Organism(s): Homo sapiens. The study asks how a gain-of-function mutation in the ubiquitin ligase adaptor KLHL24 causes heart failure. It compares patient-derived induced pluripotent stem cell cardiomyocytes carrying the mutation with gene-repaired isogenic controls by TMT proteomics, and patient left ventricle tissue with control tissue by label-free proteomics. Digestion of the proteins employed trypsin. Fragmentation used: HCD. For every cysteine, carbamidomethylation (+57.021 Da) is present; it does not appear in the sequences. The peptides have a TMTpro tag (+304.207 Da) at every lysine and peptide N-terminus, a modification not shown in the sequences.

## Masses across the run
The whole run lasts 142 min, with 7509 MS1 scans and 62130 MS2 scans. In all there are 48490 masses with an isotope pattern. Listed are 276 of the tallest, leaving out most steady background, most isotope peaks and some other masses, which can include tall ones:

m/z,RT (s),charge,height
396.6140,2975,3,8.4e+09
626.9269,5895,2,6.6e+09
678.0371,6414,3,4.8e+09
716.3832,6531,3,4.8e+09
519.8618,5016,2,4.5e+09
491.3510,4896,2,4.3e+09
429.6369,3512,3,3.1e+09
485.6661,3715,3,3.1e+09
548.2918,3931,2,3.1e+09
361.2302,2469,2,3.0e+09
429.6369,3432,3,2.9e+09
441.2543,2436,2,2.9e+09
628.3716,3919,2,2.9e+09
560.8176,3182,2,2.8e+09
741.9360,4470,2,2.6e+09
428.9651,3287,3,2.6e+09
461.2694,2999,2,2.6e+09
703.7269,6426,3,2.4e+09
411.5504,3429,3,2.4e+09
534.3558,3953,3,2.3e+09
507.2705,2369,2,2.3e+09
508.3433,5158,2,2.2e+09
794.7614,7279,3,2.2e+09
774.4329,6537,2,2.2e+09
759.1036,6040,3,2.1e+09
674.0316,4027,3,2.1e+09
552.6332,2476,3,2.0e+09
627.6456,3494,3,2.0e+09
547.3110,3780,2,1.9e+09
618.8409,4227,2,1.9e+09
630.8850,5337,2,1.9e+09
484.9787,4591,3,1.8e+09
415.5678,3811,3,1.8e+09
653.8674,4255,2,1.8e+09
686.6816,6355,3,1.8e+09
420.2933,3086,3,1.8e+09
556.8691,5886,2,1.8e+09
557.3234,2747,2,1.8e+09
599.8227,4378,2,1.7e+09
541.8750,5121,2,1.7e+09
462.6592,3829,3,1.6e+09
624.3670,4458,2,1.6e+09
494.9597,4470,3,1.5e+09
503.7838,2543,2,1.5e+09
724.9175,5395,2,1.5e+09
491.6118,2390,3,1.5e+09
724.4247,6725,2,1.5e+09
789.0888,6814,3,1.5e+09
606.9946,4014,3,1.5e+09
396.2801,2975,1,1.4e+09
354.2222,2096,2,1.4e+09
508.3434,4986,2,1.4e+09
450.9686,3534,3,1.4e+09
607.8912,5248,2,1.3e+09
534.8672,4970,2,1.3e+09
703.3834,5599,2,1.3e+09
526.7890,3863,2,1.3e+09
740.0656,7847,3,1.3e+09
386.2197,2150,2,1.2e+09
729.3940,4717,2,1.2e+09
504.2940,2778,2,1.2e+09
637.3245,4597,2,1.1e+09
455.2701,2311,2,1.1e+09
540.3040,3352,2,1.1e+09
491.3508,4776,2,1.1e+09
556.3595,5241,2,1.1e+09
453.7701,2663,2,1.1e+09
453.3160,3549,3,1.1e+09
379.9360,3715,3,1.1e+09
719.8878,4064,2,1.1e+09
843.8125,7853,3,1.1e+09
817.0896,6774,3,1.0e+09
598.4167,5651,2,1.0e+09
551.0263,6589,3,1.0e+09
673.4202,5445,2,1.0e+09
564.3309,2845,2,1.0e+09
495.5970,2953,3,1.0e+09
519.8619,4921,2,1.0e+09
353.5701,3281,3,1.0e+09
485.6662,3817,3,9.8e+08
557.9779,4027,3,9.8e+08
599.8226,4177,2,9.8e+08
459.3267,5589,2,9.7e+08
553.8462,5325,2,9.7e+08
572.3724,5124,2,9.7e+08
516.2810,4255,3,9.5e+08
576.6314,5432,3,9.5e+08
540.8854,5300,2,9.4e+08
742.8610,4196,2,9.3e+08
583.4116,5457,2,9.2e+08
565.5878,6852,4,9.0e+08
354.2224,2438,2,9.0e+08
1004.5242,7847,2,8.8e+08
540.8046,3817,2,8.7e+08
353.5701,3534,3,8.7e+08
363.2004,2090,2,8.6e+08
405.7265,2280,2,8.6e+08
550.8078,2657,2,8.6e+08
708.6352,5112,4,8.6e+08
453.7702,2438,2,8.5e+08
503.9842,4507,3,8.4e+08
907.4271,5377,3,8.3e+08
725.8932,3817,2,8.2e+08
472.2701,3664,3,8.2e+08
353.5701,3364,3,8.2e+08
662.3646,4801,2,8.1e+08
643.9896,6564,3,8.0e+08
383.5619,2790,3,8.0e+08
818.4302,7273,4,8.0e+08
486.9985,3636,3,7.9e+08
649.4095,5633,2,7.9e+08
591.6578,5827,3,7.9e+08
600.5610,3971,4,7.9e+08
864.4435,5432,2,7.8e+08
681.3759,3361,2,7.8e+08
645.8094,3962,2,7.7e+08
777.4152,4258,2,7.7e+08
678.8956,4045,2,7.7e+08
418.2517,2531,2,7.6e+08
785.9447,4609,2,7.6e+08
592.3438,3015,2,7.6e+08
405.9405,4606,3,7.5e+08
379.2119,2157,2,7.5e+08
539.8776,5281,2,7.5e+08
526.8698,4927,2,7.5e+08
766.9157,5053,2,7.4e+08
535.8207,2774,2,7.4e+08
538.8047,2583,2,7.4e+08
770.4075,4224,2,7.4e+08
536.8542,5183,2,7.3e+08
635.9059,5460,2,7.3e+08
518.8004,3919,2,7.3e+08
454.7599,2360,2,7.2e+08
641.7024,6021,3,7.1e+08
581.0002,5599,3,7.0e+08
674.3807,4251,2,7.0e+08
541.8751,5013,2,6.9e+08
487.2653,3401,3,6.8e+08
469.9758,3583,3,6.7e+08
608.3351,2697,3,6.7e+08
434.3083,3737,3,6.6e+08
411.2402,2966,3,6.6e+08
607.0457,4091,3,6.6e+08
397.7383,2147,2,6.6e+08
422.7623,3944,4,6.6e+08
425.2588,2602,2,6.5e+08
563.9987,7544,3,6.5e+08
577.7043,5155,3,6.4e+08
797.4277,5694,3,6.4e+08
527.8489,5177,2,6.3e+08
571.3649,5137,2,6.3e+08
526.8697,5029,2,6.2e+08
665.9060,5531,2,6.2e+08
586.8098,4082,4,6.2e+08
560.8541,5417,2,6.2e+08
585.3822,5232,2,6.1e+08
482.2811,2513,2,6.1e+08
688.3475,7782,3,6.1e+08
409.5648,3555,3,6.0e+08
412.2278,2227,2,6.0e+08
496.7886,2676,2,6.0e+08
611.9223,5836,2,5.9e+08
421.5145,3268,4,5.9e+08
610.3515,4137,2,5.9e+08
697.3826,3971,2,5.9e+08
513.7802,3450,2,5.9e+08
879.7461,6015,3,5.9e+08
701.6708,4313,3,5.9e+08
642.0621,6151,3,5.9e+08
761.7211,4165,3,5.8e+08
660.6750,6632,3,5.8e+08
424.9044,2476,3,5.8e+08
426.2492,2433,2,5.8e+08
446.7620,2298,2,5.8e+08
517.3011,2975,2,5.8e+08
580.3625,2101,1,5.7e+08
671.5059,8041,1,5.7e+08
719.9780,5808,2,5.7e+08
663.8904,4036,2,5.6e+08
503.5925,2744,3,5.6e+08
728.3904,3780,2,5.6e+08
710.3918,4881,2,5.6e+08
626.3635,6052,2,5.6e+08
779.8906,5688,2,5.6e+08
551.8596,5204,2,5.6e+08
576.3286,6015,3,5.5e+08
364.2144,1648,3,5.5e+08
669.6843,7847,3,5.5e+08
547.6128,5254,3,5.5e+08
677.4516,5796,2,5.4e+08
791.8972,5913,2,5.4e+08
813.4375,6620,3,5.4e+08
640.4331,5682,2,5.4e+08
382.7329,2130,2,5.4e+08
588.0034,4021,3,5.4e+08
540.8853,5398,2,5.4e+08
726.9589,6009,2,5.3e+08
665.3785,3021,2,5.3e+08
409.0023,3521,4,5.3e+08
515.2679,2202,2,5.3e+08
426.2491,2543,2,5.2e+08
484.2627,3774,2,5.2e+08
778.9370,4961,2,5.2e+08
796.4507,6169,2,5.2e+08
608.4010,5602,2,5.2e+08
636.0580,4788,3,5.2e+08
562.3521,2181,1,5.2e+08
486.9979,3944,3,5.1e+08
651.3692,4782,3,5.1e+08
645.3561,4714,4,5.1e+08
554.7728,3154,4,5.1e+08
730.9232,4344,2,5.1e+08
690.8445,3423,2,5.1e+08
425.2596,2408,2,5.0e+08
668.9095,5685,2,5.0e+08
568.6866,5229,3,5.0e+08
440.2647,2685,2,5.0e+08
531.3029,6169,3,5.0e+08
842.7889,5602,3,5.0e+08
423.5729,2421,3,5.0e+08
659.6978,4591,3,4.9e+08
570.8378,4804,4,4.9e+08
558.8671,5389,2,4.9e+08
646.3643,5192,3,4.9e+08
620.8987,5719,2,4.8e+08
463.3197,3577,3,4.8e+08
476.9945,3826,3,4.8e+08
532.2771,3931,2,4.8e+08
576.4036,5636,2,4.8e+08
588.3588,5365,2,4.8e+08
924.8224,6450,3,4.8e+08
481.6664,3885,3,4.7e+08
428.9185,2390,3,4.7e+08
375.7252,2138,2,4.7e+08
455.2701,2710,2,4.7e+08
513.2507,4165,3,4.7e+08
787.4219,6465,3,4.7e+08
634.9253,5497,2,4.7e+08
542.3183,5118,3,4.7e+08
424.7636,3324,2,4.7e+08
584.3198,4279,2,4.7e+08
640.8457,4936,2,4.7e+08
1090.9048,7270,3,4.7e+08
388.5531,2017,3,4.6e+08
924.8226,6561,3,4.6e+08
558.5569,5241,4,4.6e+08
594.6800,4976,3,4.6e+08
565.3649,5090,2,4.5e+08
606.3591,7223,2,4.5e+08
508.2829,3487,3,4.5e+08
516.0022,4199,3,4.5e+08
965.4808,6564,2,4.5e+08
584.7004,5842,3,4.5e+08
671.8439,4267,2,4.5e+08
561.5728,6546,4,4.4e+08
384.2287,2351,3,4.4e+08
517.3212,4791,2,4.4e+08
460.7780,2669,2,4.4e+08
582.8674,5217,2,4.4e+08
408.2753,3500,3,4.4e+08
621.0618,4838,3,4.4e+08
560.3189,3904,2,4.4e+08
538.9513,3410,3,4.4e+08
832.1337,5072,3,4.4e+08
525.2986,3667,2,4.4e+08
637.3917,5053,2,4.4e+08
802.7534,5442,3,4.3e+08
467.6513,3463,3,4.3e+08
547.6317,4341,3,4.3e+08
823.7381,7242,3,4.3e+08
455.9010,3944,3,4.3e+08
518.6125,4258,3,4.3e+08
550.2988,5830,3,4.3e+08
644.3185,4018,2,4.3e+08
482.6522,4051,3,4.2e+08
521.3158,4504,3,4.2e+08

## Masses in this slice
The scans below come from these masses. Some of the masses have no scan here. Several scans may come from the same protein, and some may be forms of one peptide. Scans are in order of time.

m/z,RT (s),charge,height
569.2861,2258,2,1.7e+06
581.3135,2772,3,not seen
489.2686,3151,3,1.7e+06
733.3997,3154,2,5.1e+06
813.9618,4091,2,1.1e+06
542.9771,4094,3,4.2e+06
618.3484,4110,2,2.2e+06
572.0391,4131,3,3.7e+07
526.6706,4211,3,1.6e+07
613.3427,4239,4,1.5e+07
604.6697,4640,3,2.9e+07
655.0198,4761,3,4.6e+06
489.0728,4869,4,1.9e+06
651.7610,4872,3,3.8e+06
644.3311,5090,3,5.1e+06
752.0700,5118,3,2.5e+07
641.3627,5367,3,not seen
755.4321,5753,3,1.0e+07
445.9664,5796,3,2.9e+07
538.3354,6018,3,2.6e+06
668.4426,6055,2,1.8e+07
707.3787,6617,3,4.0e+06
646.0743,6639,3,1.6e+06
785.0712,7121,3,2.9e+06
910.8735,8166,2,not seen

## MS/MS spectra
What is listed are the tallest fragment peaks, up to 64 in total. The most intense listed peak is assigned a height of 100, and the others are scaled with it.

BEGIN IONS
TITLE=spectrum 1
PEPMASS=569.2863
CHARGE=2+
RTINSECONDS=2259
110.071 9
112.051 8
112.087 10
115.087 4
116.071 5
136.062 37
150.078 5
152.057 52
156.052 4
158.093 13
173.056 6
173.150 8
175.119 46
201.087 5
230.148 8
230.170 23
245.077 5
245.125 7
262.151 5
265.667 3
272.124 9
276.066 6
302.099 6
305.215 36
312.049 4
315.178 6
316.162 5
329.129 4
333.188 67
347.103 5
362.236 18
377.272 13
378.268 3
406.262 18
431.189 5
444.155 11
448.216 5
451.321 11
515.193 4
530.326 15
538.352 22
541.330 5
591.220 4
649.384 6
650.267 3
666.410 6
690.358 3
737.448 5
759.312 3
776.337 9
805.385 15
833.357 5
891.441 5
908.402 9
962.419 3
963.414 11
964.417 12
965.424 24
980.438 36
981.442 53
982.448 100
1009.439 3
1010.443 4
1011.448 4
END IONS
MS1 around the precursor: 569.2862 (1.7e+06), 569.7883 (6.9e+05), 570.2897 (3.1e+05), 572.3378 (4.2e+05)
Peak identities: 175.119 = y1 +R; 262.151 = y2 +S; 333.188 = y3 +A; 448.216 = y4 +D; 776.337 = y7 +PAC; 362.236 = b1 +G; 530.326 = b3 +PA; 690.358 = b4 +C; 805.385 = b5 +D; 158.093 = y1-17; 245.125 = y2-17; 315.178 = y3-18; 316.162 = y3-17; 431.189 = y4-17; 591.220 = y5-17; 759.312 = y7-17; 329.129 = internal-PAC; 347.103 = internal-ACD; 444.155 = internal-PACD; 515.193 = internal-PACDA; 112.087 = imm R-17; 305.215 = cleaved tag
Sequences that fit:
1. GPACDASR, 0.99

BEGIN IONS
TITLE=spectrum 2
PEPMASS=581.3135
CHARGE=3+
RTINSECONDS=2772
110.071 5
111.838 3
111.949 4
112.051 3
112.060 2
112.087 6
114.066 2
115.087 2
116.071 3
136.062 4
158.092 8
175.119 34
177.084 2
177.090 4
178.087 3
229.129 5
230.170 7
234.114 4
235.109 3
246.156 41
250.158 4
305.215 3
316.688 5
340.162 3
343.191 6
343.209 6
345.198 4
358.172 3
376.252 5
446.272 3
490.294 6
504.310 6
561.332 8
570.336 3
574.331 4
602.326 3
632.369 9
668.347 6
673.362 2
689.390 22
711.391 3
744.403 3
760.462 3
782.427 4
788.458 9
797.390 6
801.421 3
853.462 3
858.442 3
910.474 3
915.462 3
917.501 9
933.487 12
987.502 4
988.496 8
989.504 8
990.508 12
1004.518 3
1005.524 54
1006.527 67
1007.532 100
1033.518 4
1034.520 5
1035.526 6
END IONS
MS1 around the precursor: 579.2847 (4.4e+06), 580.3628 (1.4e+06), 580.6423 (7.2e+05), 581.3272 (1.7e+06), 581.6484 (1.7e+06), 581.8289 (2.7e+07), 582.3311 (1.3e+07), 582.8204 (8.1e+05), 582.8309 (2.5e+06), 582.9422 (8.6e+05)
Peak identities: 175.119 = y1 +R; 446.272 = y4 +ASL; 574.331 = y5 +Q; 711.391 = y6 +H; 782.427 = y7 +A; 853.462 = y8 +A; 376.252 = b1 +A; 504.310 = b2 +Q; 632.369 = b3 +Q; 158.092 = y1-17; 110.071 = imm H; 112.087 = imm R-17; 305.215 = cleaved tag
Sequences that fit:
1. AQQEQAAHQASLR, 0.90
Looks chimeric with: GGAAAGVEAR [z=2] - 246.156 = y2; 490.294 = b3; 561.332 = b4; 602.326 = y6; 673.362 = y7; 689.390 = b6; 744.403 = y8; 788.458 = b7; 801.421 = y9; 917.501 = b8

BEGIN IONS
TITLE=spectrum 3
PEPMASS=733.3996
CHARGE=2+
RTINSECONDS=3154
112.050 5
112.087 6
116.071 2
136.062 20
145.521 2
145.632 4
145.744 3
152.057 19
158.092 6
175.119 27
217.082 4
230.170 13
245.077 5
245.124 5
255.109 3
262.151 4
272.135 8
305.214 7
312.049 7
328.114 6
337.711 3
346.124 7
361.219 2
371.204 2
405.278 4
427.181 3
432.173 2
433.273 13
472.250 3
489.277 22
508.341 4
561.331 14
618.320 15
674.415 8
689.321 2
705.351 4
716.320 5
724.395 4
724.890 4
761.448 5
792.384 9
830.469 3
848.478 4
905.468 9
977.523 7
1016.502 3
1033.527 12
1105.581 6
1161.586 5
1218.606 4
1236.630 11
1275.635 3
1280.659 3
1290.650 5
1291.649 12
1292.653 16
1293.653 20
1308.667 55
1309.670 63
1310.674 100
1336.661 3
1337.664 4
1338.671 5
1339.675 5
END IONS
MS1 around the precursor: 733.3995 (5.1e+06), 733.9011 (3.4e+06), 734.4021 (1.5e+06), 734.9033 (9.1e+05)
Peak identities: 175.119 = y1 +R; 262.151 = y2 +S; 361.219 = y3 +V; 489.277 = y4 +Q; 618.320 = y5 +E; 705.351 = y6 +S; 792.384 = y7 +S; 905.468 = y8 +L; 1033.527 = y9 +Q; 433.273 = b1 +Q; 561.331 = b2 +Q; 674.415 = b3 +L; 761.448 = b4 +S; 848.478 = b5 +S; 977.523 = b6 +E; 1105.581 = b7 +Q; 158.092 = y1-17; 245.124 = y2-17; 472.250 = y4-17; 1016.502 = y9-17; 830.469 = b5-18; 405.278 = a1; 724.395 = p-18(2+); 724.890 = p-17(2+); 432.173 = internal-SSEQ; 112.087 = imm R-17; 305.214 = cleaved tag
Sequences that fit:
1. QQLSSEQVSR, 0.99

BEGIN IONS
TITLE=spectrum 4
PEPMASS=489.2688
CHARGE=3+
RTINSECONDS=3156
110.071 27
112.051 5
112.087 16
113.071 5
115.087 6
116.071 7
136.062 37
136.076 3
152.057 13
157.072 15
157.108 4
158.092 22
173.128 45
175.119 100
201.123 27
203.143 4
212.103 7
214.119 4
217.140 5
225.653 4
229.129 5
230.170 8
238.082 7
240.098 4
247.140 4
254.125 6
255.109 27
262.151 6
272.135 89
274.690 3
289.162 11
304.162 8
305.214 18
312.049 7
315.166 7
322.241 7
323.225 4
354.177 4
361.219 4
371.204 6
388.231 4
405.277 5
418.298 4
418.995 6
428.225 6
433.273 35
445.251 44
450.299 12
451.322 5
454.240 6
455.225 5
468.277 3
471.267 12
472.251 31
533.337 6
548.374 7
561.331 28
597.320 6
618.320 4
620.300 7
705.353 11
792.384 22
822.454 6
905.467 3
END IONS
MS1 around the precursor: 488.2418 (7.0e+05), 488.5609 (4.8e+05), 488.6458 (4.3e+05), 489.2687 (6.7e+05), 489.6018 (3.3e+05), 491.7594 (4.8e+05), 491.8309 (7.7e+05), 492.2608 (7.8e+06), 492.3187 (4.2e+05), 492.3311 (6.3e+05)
Same neutral mass as scan 3, at another charge and at about the same time. Shared peaks include that scan's b2, y1, y2, y3, y5, y6, y7 and y8.
Peak identities: 175.119 = y1 +R; 262.151 = y2 +S; 361.219 = y3 +V; 618.320 = y5 +EQ; 705.353 = y6 +S; 792.384 = y7 +S; 905.467 = y8 +L; 433.273 = b1 +Q; 561.331 = b2 +Q; 157.108 = y1-18; 158.092 = y1-17; 471.267 = y4-18; 472.251 = y4-17; 405.277 = a1; 533.337 = a2; 315.166 = internal-QVS; 112.087 = imm R-17; 305.214 = cleaved tag
Sequences that fit:
1. QQLSSEQVSR, 0.99

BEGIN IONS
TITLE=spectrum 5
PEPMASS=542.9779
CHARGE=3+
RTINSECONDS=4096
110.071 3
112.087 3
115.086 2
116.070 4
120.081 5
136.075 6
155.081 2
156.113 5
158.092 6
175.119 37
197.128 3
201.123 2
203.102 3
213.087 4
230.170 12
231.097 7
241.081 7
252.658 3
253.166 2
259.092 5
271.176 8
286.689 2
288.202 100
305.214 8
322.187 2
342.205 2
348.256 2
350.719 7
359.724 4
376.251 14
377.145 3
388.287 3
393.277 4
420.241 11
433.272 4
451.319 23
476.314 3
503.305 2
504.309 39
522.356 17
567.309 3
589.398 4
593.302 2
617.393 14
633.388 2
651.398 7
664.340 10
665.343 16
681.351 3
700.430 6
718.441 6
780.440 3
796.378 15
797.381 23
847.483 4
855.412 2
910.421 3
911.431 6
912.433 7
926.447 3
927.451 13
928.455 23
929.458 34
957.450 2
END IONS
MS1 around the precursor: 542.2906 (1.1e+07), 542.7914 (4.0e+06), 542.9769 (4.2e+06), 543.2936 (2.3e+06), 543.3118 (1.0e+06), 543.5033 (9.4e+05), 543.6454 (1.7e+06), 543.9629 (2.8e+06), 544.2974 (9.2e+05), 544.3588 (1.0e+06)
Peak identities: 451.319 = y1 +K; 522.356 = y2 +A; 651.398 = y3 +E; 780.440 = y4 +E; 376.251 = b1 +A; 504.309 = b2 +Q; 617.393 = b3 +I; 718.441 = b4 +T; 847.483 = b5 +E; 253.166 = y2-17(2+); 633.388 = y3-18; 700.430 = b4-18; 348.256 = a1; 476.314 = a2; 589.398 = a3; 305.214 = cleaved tag
Sequences that fit:
1. AQITEEEAK, 0.99

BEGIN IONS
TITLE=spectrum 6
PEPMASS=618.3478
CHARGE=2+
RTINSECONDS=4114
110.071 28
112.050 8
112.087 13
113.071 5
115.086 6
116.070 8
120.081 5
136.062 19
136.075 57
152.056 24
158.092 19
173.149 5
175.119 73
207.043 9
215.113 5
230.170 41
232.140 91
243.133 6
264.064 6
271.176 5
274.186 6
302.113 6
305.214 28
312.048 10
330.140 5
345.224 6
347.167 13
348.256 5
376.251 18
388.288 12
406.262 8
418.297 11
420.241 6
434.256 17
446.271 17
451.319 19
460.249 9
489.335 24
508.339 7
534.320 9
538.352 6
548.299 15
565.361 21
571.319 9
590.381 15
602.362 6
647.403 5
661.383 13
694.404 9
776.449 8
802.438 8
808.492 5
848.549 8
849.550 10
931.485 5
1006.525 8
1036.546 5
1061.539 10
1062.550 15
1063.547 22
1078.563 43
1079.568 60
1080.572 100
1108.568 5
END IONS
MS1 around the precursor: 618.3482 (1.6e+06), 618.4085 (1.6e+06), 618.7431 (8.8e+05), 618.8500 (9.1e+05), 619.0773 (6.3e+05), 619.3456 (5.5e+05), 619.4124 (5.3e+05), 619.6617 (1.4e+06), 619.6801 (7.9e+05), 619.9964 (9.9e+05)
Peak identities: 175.119 = y1 +R; 446.271 = y4 +GTL; 802.438 = y7 +NLE; 434.256 = b1 +E; 548.299 = b2 +N; 661.383 = b3 +L; 158.092 = y1-17; 271.176 = y2-17; 406.262 = a1; 112.087 = imm R-17; 305.214 = cleaved tag
Sequences that fit:
1. ENLEGTLR, 0.98

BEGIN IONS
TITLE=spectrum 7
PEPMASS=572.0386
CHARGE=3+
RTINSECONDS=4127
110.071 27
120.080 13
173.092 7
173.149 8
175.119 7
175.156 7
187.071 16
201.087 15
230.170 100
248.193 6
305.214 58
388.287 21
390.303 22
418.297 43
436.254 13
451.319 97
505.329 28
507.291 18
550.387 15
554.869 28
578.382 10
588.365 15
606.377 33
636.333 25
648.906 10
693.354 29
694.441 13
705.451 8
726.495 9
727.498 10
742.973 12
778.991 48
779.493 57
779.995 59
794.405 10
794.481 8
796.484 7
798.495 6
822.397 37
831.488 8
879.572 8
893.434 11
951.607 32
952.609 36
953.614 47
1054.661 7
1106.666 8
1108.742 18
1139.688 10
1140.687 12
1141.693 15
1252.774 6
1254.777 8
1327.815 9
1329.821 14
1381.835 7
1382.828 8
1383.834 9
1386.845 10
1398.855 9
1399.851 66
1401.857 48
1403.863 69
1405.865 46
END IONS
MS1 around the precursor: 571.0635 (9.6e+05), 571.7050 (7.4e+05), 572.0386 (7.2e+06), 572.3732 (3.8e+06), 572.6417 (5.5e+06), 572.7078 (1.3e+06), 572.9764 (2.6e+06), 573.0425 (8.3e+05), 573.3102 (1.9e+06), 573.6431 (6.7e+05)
Peak identities: 451.319 = y1 +K; 554.869 = y4(2+) +PQK; 648.906 = y6(2+) +ST; 418.297 = b1 +L; 505.329 = b2 +S; 606.377 = b3 +T; 831.488 = b5 +PQ; 588.365 = b3-18; 390.303 = a1; 578.382 = a3; 305.214 = cleaved tag
Sequences that fit:
1. LSTPQKK, 0.99
Looks chimeric with: MAEGEAEGSVK [z=3] - 507.291 = b2; 550.387 = y2; 636.333 = b3; 693.354 = b4; 694.441 = y4; 822.397 = b5; 893.434 = b6

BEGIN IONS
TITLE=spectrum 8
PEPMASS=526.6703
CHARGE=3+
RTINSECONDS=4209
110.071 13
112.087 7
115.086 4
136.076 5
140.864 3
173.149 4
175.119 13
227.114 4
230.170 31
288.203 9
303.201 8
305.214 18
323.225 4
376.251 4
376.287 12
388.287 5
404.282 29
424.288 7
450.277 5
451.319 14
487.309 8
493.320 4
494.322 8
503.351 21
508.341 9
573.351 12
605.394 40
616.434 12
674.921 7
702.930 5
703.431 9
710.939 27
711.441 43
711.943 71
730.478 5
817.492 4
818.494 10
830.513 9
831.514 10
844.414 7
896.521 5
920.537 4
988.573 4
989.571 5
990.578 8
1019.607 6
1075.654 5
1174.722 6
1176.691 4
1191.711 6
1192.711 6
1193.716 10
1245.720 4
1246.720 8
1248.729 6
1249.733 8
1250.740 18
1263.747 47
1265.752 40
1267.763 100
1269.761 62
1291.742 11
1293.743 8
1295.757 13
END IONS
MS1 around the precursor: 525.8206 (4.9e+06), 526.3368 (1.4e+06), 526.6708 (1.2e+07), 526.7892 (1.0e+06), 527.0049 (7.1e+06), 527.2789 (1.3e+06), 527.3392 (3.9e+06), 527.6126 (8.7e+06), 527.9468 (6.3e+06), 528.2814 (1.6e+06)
Peak identities: 451.319 = y1 +K; 508.341 = y2 +G; 605.394 = y3 +P; 303.201 = y3(2+); 1075.654 = y7; 1174.722 = y8 +V; 404.282 = b1 +V; 503.351 = b2 +V; 616.434 = b3 +L; 730.478 = b4 +N; 487.309 = b6(2+) +SR; 830.513 = y5-18; 376.287 = a1; 112.087 = imm R-17; 305.214 = cleaved tag; 831.514 = y5-18 M+1
Sequences that fit:
1. VVLNSRPGK, 0.99

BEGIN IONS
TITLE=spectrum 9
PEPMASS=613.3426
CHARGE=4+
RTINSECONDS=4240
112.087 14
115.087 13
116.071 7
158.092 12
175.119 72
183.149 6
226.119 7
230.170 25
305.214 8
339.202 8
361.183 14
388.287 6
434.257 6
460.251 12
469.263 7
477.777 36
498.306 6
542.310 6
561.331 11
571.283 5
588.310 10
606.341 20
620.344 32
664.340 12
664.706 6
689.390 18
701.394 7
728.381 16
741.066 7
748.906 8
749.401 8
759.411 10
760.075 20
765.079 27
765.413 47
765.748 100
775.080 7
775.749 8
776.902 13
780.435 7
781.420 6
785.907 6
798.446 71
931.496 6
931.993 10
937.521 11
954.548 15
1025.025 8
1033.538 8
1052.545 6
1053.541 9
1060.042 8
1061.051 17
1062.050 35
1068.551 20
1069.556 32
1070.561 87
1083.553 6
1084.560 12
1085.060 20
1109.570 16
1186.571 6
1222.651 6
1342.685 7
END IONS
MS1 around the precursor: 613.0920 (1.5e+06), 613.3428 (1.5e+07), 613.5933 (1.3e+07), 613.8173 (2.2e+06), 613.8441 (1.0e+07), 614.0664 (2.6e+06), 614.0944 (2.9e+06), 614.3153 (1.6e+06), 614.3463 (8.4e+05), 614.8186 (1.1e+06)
Peak identities: 175.119 = y1 +R; 361.183 = y3 +GE; 460.251 = y4 +V; 588.310 = y5 +Q; 701.394 = y6 +L; 798.446 = y7 +P; 954.548 = y8 +R; 477.777 = y8(2+); 620.344 = y11(2+) +LGD; 728.381 = y13(2+) +SE; 434.257 = b1 +E; 498.306 = b3(2+) +KE; 606.341 = b5(2+) +SE; 748.906 = b8(2+) +LGD; 759.411 = b15(3+); 158.092 = y1-17; 571.283 = y5-17; 780.435 = y7-18; 781.420 = y7-17; 937.521 = y8-17; 469.263 = y8-17(2+); 1052.545 = y9-17; 1109.570 = y10-17; 1222.651 = y11-17; 339.202 = internal-PLQ; 112.087 = imm R-17; 305.214 = cleaved tag; 749.401 = b8(2+) M+1
Sequences that fit:
1. EKESELGDRPLQVGER, 0.99

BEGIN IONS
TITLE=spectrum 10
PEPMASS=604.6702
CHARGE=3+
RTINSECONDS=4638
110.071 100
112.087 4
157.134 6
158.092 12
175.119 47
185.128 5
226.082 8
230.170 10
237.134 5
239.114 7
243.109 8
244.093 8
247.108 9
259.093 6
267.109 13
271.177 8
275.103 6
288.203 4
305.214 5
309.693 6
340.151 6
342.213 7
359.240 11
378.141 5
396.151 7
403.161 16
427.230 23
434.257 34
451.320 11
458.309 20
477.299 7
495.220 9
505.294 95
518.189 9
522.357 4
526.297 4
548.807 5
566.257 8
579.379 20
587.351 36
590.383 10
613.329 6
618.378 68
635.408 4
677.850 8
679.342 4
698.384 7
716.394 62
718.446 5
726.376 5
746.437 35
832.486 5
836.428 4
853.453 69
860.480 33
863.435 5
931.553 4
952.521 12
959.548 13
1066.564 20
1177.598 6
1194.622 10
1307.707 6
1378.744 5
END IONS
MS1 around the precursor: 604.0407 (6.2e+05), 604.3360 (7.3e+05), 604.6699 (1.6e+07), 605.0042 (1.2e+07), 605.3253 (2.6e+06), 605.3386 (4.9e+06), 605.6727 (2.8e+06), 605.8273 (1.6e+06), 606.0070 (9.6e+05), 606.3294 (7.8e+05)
Peak identities: 175.119 = y1 +R; 288.203 = y2 +L; 359.240 = y3 +A; 458.309 = y4 +V; 587.351 = y5 +E; 716.394 = y6 +E; 853.453 = y7 +H; 427.230 = y7(2+); 952.521 = y8 +V; 1066.564 = y9 +N; 1194.622 = y10 +Q; 1307.707 = y11 +L; 1378.744 = y12 +A; 434.257 = b1 +E; 505.294 = b2 +A; 618.378 = b3 +L; 746.437 = b4 +Q; 860.480 = b5 +N; 959.548 = b6 +V; 548.807 = b7(2+) +H; 613.329 = b8(2+) +E; 677.850 = b9(2+) +E; 158.092 = y1-17; 271.177 = y2-17; 342.213 = y3-17; 698.384 = y6-18; 836.428 = y7-17; 1177.598 = y10-17; 477.299 = a2; 590.383 = a3; 718.446 = a4; 832.486 = a5; 931.553 = a6; 157.134 = internal-AL-28; 185.128 = internal-AL; 237.134 = internal-VH; 239.114 = internal-HE-28; 243.109 = internal-QN; 259.093 = internal-EE; 267.109 = internal-HE; 378.141 = internal-HEE-18; 396.151 = internal-HEE; 495.220 = internal-VHEE; 110.071 = imm H; 112.087 = imm R-17; 305.214 = cleaved tag
Sequences that fit:
1. EALQNVHEEVALR, 0.99

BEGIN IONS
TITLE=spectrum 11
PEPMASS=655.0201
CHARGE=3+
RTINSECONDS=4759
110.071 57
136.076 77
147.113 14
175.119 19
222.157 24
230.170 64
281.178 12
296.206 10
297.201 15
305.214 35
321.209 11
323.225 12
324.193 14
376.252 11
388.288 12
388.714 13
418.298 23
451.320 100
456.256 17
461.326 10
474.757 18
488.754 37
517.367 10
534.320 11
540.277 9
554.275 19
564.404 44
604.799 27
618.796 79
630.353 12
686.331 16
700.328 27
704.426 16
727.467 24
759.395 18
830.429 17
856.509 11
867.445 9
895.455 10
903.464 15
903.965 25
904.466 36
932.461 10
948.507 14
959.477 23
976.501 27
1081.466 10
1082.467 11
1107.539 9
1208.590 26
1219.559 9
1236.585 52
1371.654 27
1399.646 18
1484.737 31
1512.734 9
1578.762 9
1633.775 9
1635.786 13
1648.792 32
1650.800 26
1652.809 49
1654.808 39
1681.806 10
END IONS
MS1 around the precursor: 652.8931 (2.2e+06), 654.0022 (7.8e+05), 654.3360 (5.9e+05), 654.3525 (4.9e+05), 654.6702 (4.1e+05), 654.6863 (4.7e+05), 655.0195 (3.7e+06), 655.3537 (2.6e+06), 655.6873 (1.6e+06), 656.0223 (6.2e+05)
Peak identities: 451.320 = y1 +K; 564.404 = y2 +L; 727.467 = y3 +Y; 856.509 = y4 +E; 376.252 = b1 +A; 324.193 = b3(2+) +RD; 388.714 = b4(2+) +E; 976.501 = b6 +AE; 488.754 = b6(2+); 1107.539 = b7 +M; 554.275 = b7(2+); 1236.585 = b8 +E; 618.796 = b8(2+); 1399.646 = b9 +Y; 700.328 = b9(2+); 1512.734 = b10 +L; 630.353 = b3-17; 759.395 = b4-17; 830.429 = b5-17; 959.477 = b6-17; 1219.559 = b8-17; 948.507 = a6; 1208.590 = a8; 1371.654 = a9; 1484.737 = a10; 136.076 = imm Y; 305.214 = cleaved tag
Sequences that fit:
1. ARDEAEMEYLK, 0.99

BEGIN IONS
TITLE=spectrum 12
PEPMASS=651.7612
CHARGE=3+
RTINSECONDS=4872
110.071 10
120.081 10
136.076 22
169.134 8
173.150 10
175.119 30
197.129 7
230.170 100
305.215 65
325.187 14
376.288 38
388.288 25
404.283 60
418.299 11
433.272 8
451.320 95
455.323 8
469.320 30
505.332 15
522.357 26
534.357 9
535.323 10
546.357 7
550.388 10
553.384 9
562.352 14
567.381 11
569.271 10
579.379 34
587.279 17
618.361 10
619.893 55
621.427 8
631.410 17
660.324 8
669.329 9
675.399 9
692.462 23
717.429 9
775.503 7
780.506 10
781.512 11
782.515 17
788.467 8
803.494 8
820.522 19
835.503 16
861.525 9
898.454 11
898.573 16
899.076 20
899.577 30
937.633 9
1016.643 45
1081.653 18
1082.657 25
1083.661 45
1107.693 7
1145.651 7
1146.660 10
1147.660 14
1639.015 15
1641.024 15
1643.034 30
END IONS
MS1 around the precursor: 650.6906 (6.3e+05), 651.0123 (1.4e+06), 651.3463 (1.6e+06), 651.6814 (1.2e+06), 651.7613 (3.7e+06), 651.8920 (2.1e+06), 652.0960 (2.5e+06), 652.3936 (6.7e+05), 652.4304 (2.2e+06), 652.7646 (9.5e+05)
Peak identities: 451.320 = y1 +K; 579.379 = y2 +Q; 692.462 = y3 +I; 820.522 = y4 +Q; 1016.643 = y6 +PV; 775.503 = y8(2+) +TK; 404.283 = b1 +V; 505.332 = b2 +T; 937.633 = b3 +K; 469.320 = b3(2+); 567.381 = b5(2+) +PV; 631.410 = b6(2+) +Q; 562.352 = y2-17; 803.494 = y4-17; 376.288 = a1; 325.187 = internal-PVQ; 305.215 = cleaved tag
Sequences that fit:
1. VTKPVQIQK, 0.99

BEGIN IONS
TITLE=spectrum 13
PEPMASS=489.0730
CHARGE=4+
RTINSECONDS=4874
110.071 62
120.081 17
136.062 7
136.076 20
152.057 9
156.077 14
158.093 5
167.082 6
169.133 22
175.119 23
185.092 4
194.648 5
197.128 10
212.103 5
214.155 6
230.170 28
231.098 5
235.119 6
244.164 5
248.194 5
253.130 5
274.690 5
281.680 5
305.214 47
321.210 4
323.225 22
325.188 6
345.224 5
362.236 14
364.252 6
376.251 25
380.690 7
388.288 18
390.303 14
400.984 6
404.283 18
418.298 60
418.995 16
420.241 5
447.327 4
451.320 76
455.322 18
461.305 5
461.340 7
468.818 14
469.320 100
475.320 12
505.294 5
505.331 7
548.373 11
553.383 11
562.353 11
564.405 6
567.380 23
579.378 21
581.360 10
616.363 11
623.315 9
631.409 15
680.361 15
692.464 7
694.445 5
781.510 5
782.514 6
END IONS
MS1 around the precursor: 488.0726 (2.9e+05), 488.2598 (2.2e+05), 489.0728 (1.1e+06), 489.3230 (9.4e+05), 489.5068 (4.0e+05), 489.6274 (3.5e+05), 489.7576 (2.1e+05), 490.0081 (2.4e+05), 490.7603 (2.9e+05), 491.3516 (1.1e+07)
Same neutral mass as scan 12, at another charge and at about the same time. Recurring here: scan 12's b1, b2, b3(2+), b5(2+), b6(2+), y1, y2 and y3.
Peak identities: 451.320 = y1 +K; 579.378 = y2 +Q; 692.464 = y3 +I; 404.283 = b1 +V; 505.331 = b2 +T; 469.320 = b3(2+) +K; 567.380 = b5(2+) +PV; 631.409 = b6(2+) +Q; 562.353 = y2-17; 281.680 = y2-17(2+); 325.188 = internal-PVQ; 305.214 = cleaved tag
Sequences that fit:
1. VTKPVQIQK, 0.99

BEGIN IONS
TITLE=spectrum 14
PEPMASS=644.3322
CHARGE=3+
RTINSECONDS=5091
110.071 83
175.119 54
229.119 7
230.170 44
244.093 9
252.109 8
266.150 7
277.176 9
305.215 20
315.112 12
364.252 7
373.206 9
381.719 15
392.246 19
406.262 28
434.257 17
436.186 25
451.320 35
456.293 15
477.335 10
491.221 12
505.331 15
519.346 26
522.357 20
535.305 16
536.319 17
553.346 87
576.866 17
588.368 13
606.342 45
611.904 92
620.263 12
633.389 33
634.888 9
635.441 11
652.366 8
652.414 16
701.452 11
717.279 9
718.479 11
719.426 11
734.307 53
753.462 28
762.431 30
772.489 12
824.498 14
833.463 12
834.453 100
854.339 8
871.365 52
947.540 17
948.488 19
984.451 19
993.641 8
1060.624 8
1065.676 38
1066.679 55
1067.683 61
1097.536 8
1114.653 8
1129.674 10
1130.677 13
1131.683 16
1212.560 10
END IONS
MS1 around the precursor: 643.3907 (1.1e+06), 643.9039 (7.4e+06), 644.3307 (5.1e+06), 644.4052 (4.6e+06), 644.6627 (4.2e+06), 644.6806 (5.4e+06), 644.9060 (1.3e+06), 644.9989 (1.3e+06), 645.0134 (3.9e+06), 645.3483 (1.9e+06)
Peak identities: 175.119 = y1 +R; 491.221 = y4 +NSD; 620.263 = y5 +E; 734.307 = y6 +N; 871.365 = y7 +H; 436.186 = y7(2+); 984.451 = y8 +L; 1097.536 = y9 +I; 1212.560 = y10 +D; 434.257 = b1 +E; 535.305 = b2 +T; 606.342 = b3 +A; 719.426 = b4 +L; 834.453 = b5 +D; 947.540 = b6 +I; 1060.624 = b7 +L; 717.279 = y6-17; 854.339 = y7-17; 406.262 = a1; 110.071 = imm H; 305.215 = cleaved tag
Sequences that fit:
1. ETALDILHNENSDR, 0.99
Looks chimeric with: TLNEADCATVPPAIR [z=3] - 456.293 = y4; 519.346 = b2; 553.346 = y5; 633.389 = b3; 652.414 = y6; 753.462 = y7; 762.431 = b4; 824.498 = y8; 833.463 = b5

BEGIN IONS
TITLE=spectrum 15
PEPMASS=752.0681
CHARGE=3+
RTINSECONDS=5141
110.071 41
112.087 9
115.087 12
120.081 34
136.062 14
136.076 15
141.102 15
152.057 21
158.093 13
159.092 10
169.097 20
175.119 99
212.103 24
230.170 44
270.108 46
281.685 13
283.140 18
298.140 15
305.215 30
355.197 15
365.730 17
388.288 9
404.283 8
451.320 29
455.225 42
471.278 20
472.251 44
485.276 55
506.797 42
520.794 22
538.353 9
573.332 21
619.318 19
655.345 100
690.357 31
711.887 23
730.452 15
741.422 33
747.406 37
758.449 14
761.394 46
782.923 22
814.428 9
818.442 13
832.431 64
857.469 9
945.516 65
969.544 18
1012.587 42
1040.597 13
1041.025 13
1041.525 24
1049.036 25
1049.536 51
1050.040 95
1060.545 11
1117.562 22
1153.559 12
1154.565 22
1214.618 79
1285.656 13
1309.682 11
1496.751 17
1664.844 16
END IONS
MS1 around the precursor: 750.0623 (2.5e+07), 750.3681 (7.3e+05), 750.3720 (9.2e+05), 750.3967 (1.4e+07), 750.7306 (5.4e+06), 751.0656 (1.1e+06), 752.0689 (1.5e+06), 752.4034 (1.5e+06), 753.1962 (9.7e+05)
Peak identities: 175.119 = y1 +R; 472.251 = y4 +PAE; 619.318 = y5 +F; 690.357 = y6 +A; 761.394 = y7 +A; 832.431 = y8 +A; 945.516 = y9 +I; 1060.545 = y10 +D; 1117.562 = y11 +G; 1214.618 = y12 +P; 1285.656 = y13 +A; 1496.751 = y15 +PN; 1664.844 = y17 +PA; 758.449 = b4; 969.544 = b6 +PN; 485.276 = b6(2+); 520.794 = b7(2+) +A; 1309.682 = b10 +PGD; 655.345 = b10(2+); 711.887 = b11(2+) +I; 747.406 = b12(2+) +A; 782.923 = b13(2+) +A; 818.442 = b14(2+) +A; 158.093 = y1-17; 455.225 = y4-17; 814.428 = y8-18; 573.332 = b2-17; 741.422 = b4-17; 730.452 = a4; 141.102 = internal-PA-28; 169.097 = internal-PA; 212.103 = internal-PN; 270.108 = internal-PGD; 283.140 = internal-APN; 298.140 = internal-EPA; 112.087 = imm R-17; 120.081 = imm F; 305.215 = cleaved tag
Sequences that fit:
1. REPAPNAPGDIAAAFPAER, 0.99

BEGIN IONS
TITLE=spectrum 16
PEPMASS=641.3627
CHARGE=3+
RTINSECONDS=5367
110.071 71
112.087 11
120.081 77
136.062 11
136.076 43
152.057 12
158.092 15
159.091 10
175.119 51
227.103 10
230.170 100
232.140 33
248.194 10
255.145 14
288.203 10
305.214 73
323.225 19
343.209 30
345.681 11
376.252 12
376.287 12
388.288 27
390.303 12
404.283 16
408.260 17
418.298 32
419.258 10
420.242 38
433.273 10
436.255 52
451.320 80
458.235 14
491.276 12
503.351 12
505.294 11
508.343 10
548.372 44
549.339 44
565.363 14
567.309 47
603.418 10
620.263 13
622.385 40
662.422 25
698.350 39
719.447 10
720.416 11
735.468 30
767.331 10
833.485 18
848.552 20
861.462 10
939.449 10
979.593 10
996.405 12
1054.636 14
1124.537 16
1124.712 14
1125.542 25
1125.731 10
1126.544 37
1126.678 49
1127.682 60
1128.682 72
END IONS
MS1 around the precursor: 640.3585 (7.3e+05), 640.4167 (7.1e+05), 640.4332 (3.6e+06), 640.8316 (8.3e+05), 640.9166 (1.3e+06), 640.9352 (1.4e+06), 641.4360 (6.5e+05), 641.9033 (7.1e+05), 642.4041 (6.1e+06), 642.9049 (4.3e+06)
Peak identities: 451.320 = y1 +K; 508.343 = y2 +G; 720.416 = y4 +PD; 376.252 = b1 +A; 505.294 = b2 +E; 861.462 = b5 +VEQ; 305.214 = cleaved tag
Sequences that fit:
1. AEVEQVELPDGK, 0.70
2. other, 0.30

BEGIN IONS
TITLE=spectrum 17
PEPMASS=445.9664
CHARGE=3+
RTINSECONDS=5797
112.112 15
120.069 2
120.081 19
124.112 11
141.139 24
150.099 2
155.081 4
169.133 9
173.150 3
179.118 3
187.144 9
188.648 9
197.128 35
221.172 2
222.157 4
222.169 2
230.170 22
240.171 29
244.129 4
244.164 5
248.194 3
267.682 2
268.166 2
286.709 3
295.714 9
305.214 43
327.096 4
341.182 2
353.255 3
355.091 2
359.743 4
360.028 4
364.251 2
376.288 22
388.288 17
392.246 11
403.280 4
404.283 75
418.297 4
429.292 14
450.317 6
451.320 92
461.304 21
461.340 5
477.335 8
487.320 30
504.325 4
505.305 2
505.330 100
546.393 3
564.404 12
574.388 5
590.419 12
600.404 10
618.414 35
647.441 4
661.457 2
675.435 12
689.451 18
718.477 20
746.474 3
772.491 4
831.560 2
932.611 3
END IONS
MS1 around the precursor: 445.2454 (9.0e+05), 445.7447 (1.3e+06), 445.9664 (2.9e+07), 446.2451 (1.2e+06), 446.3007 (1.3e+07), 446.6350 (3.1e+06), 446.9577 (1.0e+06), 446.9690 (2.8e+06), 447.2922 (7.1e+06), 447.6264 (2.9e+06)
Peak identities: 451.320 = y1 +K; 564.404 = y2 +L; 718.477 = y4 +PG; 359.743 = y4(2+); 831.560 = y5 +L; 932.611 = y6 +T; 404.283 = b1 +V; 505.330 = b2 +T; 618.414 = b3 +L; 772.491 = b5 +PG; 546.393 = y2-18; 487.320 = b2-18; 600.404 = b3-18; 376.288 = a1; 477.335 = a2; 590.419 = a3; 155.081 = internal-PG; 268.166 = internal-LPG; 305.214 = cleaved tag
Sequences that fit:
1. VTLPGLK, 0.95

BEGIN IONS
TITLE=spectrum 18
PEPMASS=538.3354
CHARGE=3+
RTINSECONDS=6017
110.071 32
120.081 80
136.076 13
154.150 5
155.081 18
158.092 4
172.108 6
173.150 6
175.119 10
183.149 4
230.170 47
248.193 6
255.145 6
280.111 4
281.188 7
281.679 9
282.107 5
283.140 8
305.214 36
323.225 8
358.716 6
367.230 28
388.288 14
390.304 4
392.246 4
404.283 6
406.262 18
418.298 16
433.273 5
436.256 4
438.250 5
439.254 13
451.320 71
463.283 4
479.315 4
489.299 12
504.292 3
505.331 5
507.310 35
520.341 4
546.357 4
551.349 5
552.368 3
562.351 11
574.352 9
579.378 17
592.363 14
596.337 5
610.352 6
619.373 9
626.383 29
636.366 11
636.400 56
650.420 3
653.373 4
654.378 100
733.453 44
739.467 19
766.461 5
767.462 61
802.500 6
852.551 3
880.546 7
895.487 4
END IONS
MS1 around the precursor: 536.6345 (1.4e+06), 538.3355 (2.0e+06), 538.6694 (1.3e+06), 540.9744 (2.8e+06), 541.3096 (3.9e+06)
Peak identities: 451.320 = y1 +K; 579.378 = y2 +Q; 636.400 = y3 +G; 733.453 = y4 +P; 367.230 = y4(2+); 406.262 = b1 +T; 507.310 = b2 +T; 654.378 = b3 +F; 767.462 = b4 +L; 880.546 = b5 +L; 562.351 = y2-17; 281.679 = y2-17(2+); 619.373 = y3-17; 358.716 = y4-17(2+); 489.299 = b2-18; 636.366 = b3-18; 479.315 = a2; 626.383 = a3; 739.467 = a4; 852.551 = a5; 155.081 = internal-PG; 283.140 = internal-PGQ; 120.081 = imm F; 305.214 = cleaved tag
Sequences that fit:
1. TTFLLPGQK, 0.99

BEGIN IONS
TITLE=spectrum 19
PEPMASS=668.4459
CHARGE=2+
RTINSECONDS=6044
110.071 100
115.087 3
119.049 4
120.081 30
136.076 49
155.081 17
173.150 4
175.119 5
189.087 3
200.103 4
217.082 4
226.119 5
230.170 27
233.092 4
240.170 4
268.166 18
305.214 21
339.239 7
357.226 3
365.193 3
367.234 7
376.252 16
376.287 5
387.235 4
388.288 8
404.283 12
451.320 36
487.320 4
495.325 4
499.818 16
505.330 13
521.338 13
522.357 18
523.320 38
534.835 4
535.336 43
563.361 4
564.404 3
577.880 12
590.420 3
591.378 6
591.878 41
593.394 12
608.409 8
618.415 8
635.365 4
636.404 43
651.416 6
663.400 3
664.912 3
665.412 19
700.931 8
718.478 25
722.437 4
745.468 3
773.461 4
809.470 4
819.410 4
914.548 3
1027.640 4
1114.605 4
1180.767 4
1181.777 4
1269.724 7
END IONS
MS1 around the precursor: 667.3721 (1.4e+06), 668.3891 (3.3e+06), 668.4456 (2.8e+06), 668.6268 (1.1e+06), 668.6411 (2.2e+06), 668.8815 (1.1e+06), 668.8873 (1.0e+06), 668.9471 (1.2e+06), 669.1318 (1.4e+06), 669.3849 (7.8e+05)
Same neutral mass as scan 17, in a different charge state, but 4 min later. Recurring here: that scan's b1, b2, b3, y1, y2 and y4.
Peak identities: 451.320 = y1 +K; 564.404 = y2 +L; 718.478 = y4 +PG; 404.283 = b1 +V; 505.330 = b2 +T; 618.415 = b3 +L; 487.320 = b2-18; 376.287 = a1; 590.420 = a3; 305.214 = cleaved tag
Sequences that fit:
1. VTLPGLK, 0.90

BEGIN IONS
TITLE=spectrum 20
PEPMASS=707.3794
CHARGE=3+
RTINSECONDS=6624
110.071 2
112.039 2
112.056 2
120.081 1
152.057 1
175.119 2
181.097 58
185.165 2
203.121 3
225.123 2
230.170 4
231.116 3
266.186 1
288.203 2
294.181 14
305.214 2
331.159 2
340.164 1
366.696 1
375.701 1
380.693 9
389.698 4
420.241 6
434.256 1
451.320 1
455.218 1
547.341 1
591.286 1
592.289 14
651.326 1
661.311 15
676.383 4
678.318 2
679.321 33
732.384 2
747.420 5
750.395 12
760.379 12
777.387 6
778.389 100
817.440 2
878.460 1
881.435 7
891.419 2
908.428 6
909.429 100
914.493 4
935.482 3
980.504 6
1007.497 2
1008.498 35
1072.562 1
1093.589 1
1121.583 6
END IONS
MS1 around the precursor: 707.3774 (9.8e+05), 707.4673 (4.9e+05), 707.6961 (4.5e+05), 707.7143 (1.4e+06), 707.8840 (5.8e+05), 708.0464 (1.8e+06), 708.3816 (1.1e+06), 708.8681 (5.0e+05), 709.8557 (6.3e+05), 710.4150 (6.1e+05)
Peak identities: 175.119 = y1 +R; 288.203 = y2 +I; 817.440 = y7; 914.493 = y8 +P; 1072.562 = y10 +GT; 434.256 = b1 +E; 547.341 = b2 +L; 676.383 = b3 +E; 747.420 = b4 +A; 878.460 = b5 +M; 935.482 = b6 +G; 778.389 = y15-18(2+); 305.214 = cleaved tag
Sequences that fit:
1. ELEAMGLGTPSEAIEIR, 0.99

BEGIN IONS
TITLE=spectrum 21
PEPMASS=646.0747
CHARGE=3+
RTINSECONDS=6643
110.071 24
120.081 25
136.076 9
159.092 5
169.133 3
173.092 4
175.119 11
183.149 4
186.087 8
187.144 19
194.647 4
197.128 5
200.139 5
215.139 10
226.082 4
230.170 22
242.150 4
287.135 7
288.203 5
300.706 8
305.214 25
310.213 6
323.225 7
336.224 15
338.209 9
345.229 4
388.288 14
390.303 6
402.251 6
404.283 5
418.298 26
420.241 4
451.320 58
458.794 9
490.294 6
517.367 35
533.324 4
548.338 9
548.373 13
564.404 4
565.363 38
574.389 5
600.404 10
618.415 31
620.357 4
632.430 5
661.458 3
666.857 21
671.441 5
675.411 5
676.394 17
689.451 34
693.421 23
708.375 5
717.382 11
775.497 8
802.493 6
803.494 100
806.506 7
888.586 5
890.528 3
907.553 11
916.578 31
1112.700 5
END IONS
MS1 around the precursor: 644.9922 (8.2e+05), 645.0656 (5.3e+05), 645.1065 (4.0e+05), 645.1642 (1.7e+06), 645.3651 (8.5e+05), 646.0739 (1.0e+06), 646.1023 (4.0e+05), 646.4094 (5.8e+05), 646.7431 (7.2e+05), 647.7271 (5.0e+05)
Peak identities: 451.320 = y1 +K; 565.363 = y2 +N; 693.421 = y3 +Q; 806.506 = y4 +I; 907.553 = y5 +T; 418.298 = b1 +L; 517.367 = b2 +V; 618.415 = b3 +T; 689.451 = b4 +A; 803.494 = b5 +N; 916.578 = b6 +L; 548.338 = y2-17; 675.411 = y3-18; 676.394 = y3-17; 890.528 = y5-17; 600.404 = b3-18; 671.441 = b4-18; 1112.700 = b8-18; 390.303 = a1; 661.458 = a4; 775.497 = a5; 888.586 = a6; 173.092 = internal-TA; 186.087 = internal-AN; 187.144 = internal-IT-28; 197.128 = internal-IT-18; 215.139 = internal-IT; 242.150 = internal-IQ; 287.135 = internal-TAN; 305.214 = cleaved tag
Sequences that fit:
1. LVTANLITIQNK, 0.99

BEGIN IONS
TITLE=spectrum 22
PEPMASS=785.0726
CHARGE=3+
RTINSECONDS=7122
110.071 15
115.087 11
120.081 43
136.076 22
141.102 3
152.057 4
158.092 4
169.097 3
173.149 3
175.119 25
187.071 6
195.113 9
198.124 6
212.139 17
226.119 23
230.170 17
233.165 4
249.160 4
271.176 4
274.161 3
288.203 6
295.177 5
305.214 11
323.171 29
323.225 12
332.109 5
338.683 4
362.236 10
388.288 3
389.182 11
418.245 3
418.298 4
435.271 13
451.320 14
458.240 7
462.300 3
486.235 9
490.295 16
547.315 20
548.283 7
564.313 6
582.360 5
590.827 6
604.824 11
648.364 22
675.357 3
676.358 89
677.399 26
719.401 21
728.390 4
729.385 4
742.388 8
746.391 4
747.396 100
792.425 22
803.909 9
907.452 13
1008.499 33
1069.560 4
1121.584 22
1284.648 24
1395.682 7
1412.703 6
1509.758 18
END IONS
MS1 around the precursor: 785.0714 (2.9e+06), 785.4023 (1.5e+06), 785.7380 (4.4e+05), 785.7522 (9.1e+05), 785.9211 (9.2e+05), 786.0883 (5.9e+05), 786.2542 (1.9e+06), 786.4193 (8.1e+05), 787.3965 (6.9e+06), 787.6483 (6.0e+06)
Peak identities: 175.119 = y1 +R; 288.203 = y2 +L; 435.271 = y3 +F; 564.313 = y4 +E; 677.399 = y5 +L; 792.425 = y6 +D; 907.452 = y7 +D; 1008.499 = y8 +T; 1121.584 = y9 +L; 1284.648 = y10 +Y; 1412.703 = y11 +Q; 1509.758 = y12 +P; 803.909 = y13(2+) +P; 362.236 = b1 +G; 490.295 = b2 +Q; 547.315 = b3 +G; 676.358 = b4 +E; 747.396 = b5 +A; 1069.560 = b8 +PPQ; 158.092 = y1-17; 271.176 = y2-17; 418.245 = y3-17; 1395.682 = y11-17; 729.385 = b5-18; 462.300 = a2; 648.364 = a4; 719.401 = a5; 141.102 = internal-AP-28; 169.097 = internal-AP; 187.071 = internal-GE; 195.113 = internal-PP; 198.124 = internal-PQ-28; 226.119 = internal-PQ; 323.171 = internal-PPQ; 332.109 = internal-TDD; 389.182 = internal-PQY; 486.235 = internal-PPQY; 120.081 = imm F; 136.076 = imm Y; 305.214 = cleaved tag
Sequences that fit:
1. GQGEAPPQYLTDDLEFLR, 0.99

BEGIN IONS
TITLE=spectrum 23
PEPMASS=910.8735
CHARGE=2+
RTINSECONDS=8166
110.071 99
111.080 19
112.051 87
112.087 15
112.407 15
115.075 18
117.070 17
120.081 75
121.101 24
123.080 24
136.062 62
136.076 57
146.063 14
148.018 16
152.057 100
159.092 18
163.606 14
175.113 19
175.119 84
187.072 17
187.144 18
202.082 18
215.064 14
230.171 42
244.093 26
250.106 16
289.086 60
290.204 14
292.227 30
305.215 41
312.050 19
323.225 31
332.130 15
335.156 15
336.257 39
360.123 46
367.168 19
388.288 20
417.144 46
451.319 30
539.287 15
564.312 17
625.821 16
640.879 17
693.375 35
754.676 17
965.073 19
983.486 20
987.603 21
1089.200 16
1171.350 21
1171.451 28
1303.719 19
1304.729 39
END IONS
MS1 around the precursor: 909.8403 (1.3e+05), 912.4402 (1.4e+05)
Peak identities: no assignments
Sequences that fit: unidentified

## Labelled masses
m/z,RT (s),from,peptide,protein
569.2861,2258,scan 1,GPACDASR,TACC2
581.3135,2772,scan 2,AQQEQAAHQASLR,TACC2
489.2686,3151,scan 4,QQLSSEQVSR,RBM28
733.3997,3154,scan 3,QQLSSEQVSR,RBM28
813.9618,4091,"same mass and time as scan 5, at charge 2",AQITEEEAK,NF2
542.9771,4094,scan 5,AQITEEEAK,NF2
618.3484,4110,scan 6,ENLEGTLR,LIMK2 (or a close relative)
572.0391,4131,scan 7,LSTPQKK,LIMK2 (or a close relative)
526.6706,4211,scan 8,VVLNSRPGK,PTGR2
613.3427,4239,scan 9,EKESELGDRPLQVGER,SMCHD1
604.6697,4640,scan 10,EALQNVHEEVALR,AS3MT
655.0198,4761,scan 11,ARDEAEMEYLK,NF2
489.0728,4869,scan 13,VTKPVQIQK,RBM28
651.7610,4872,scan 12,VTKPVQIQK,RBM28
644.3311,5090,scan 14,ETALDILHNENSDR,NF2
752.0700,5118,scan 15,REPAPNAPGDIAAAFPAER,TACC2
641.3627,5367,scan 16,AEVEQVELPDGK (uncertain),"RBM28, if the peptide is right"
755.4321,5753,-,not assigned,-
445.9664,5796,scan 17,VTLPGLK,SMCHD1
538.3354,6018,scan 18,TTFLLPGQK,ARHGEF10L
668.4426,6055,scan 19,VTLPGLK,SMCHD1
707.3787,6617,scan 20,ELEAMGLGTPSEAIEIR,a variant or close relative of TACC2
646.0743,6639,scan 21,LVTANLITIQNK,AS3MT
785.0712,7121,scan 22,GQGEAPPQYLTDDLEFLR,TACC2
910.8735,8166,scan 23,not assigned,-

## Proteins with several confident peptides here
- Scans 1, 2, 15, 20 and 22: 5 peptides of Transforming acidic coiled-coil-containing protein 2 (TACC2, O95359) or of its close relatives.
- Scans 3, 4, 12 and 13: 2 peptides of RNA-binding protein 28 (RBM28, Q9NW13). These scans cover residues 261-269 and 709-718 of its 759 residues. Scan 16 may belong here too.
- Scans 5, 11 and 14: 3 peptides of Merlin (NF2, P35240). These scans cover residues 199-209, 388-396 and 555-568 of its 595 residues.
- Scans 6 and 7: 2 peptides of Isoform 3 of LIM domain kinase 2 (LIMK2, P53671-3). These scans cover residues 252-259 and 680-686 of its 686 residues. Each could also come from a close relative.
- Scans 9, 17 and 19: 2 peptides of Structural maintenance of chromosomes flexible hinge domain-containing protein 1 (SMCHD1, A6NHR9). These scans cover residues 35-50 and 906-912 of its 2005 residues.
- Scans 10 and 21: 2 peptides of Arsenite methyltransferase (AS3MT, Q9HBK9). These scans cover residues 45-57 and 230-241 of its 375 residues.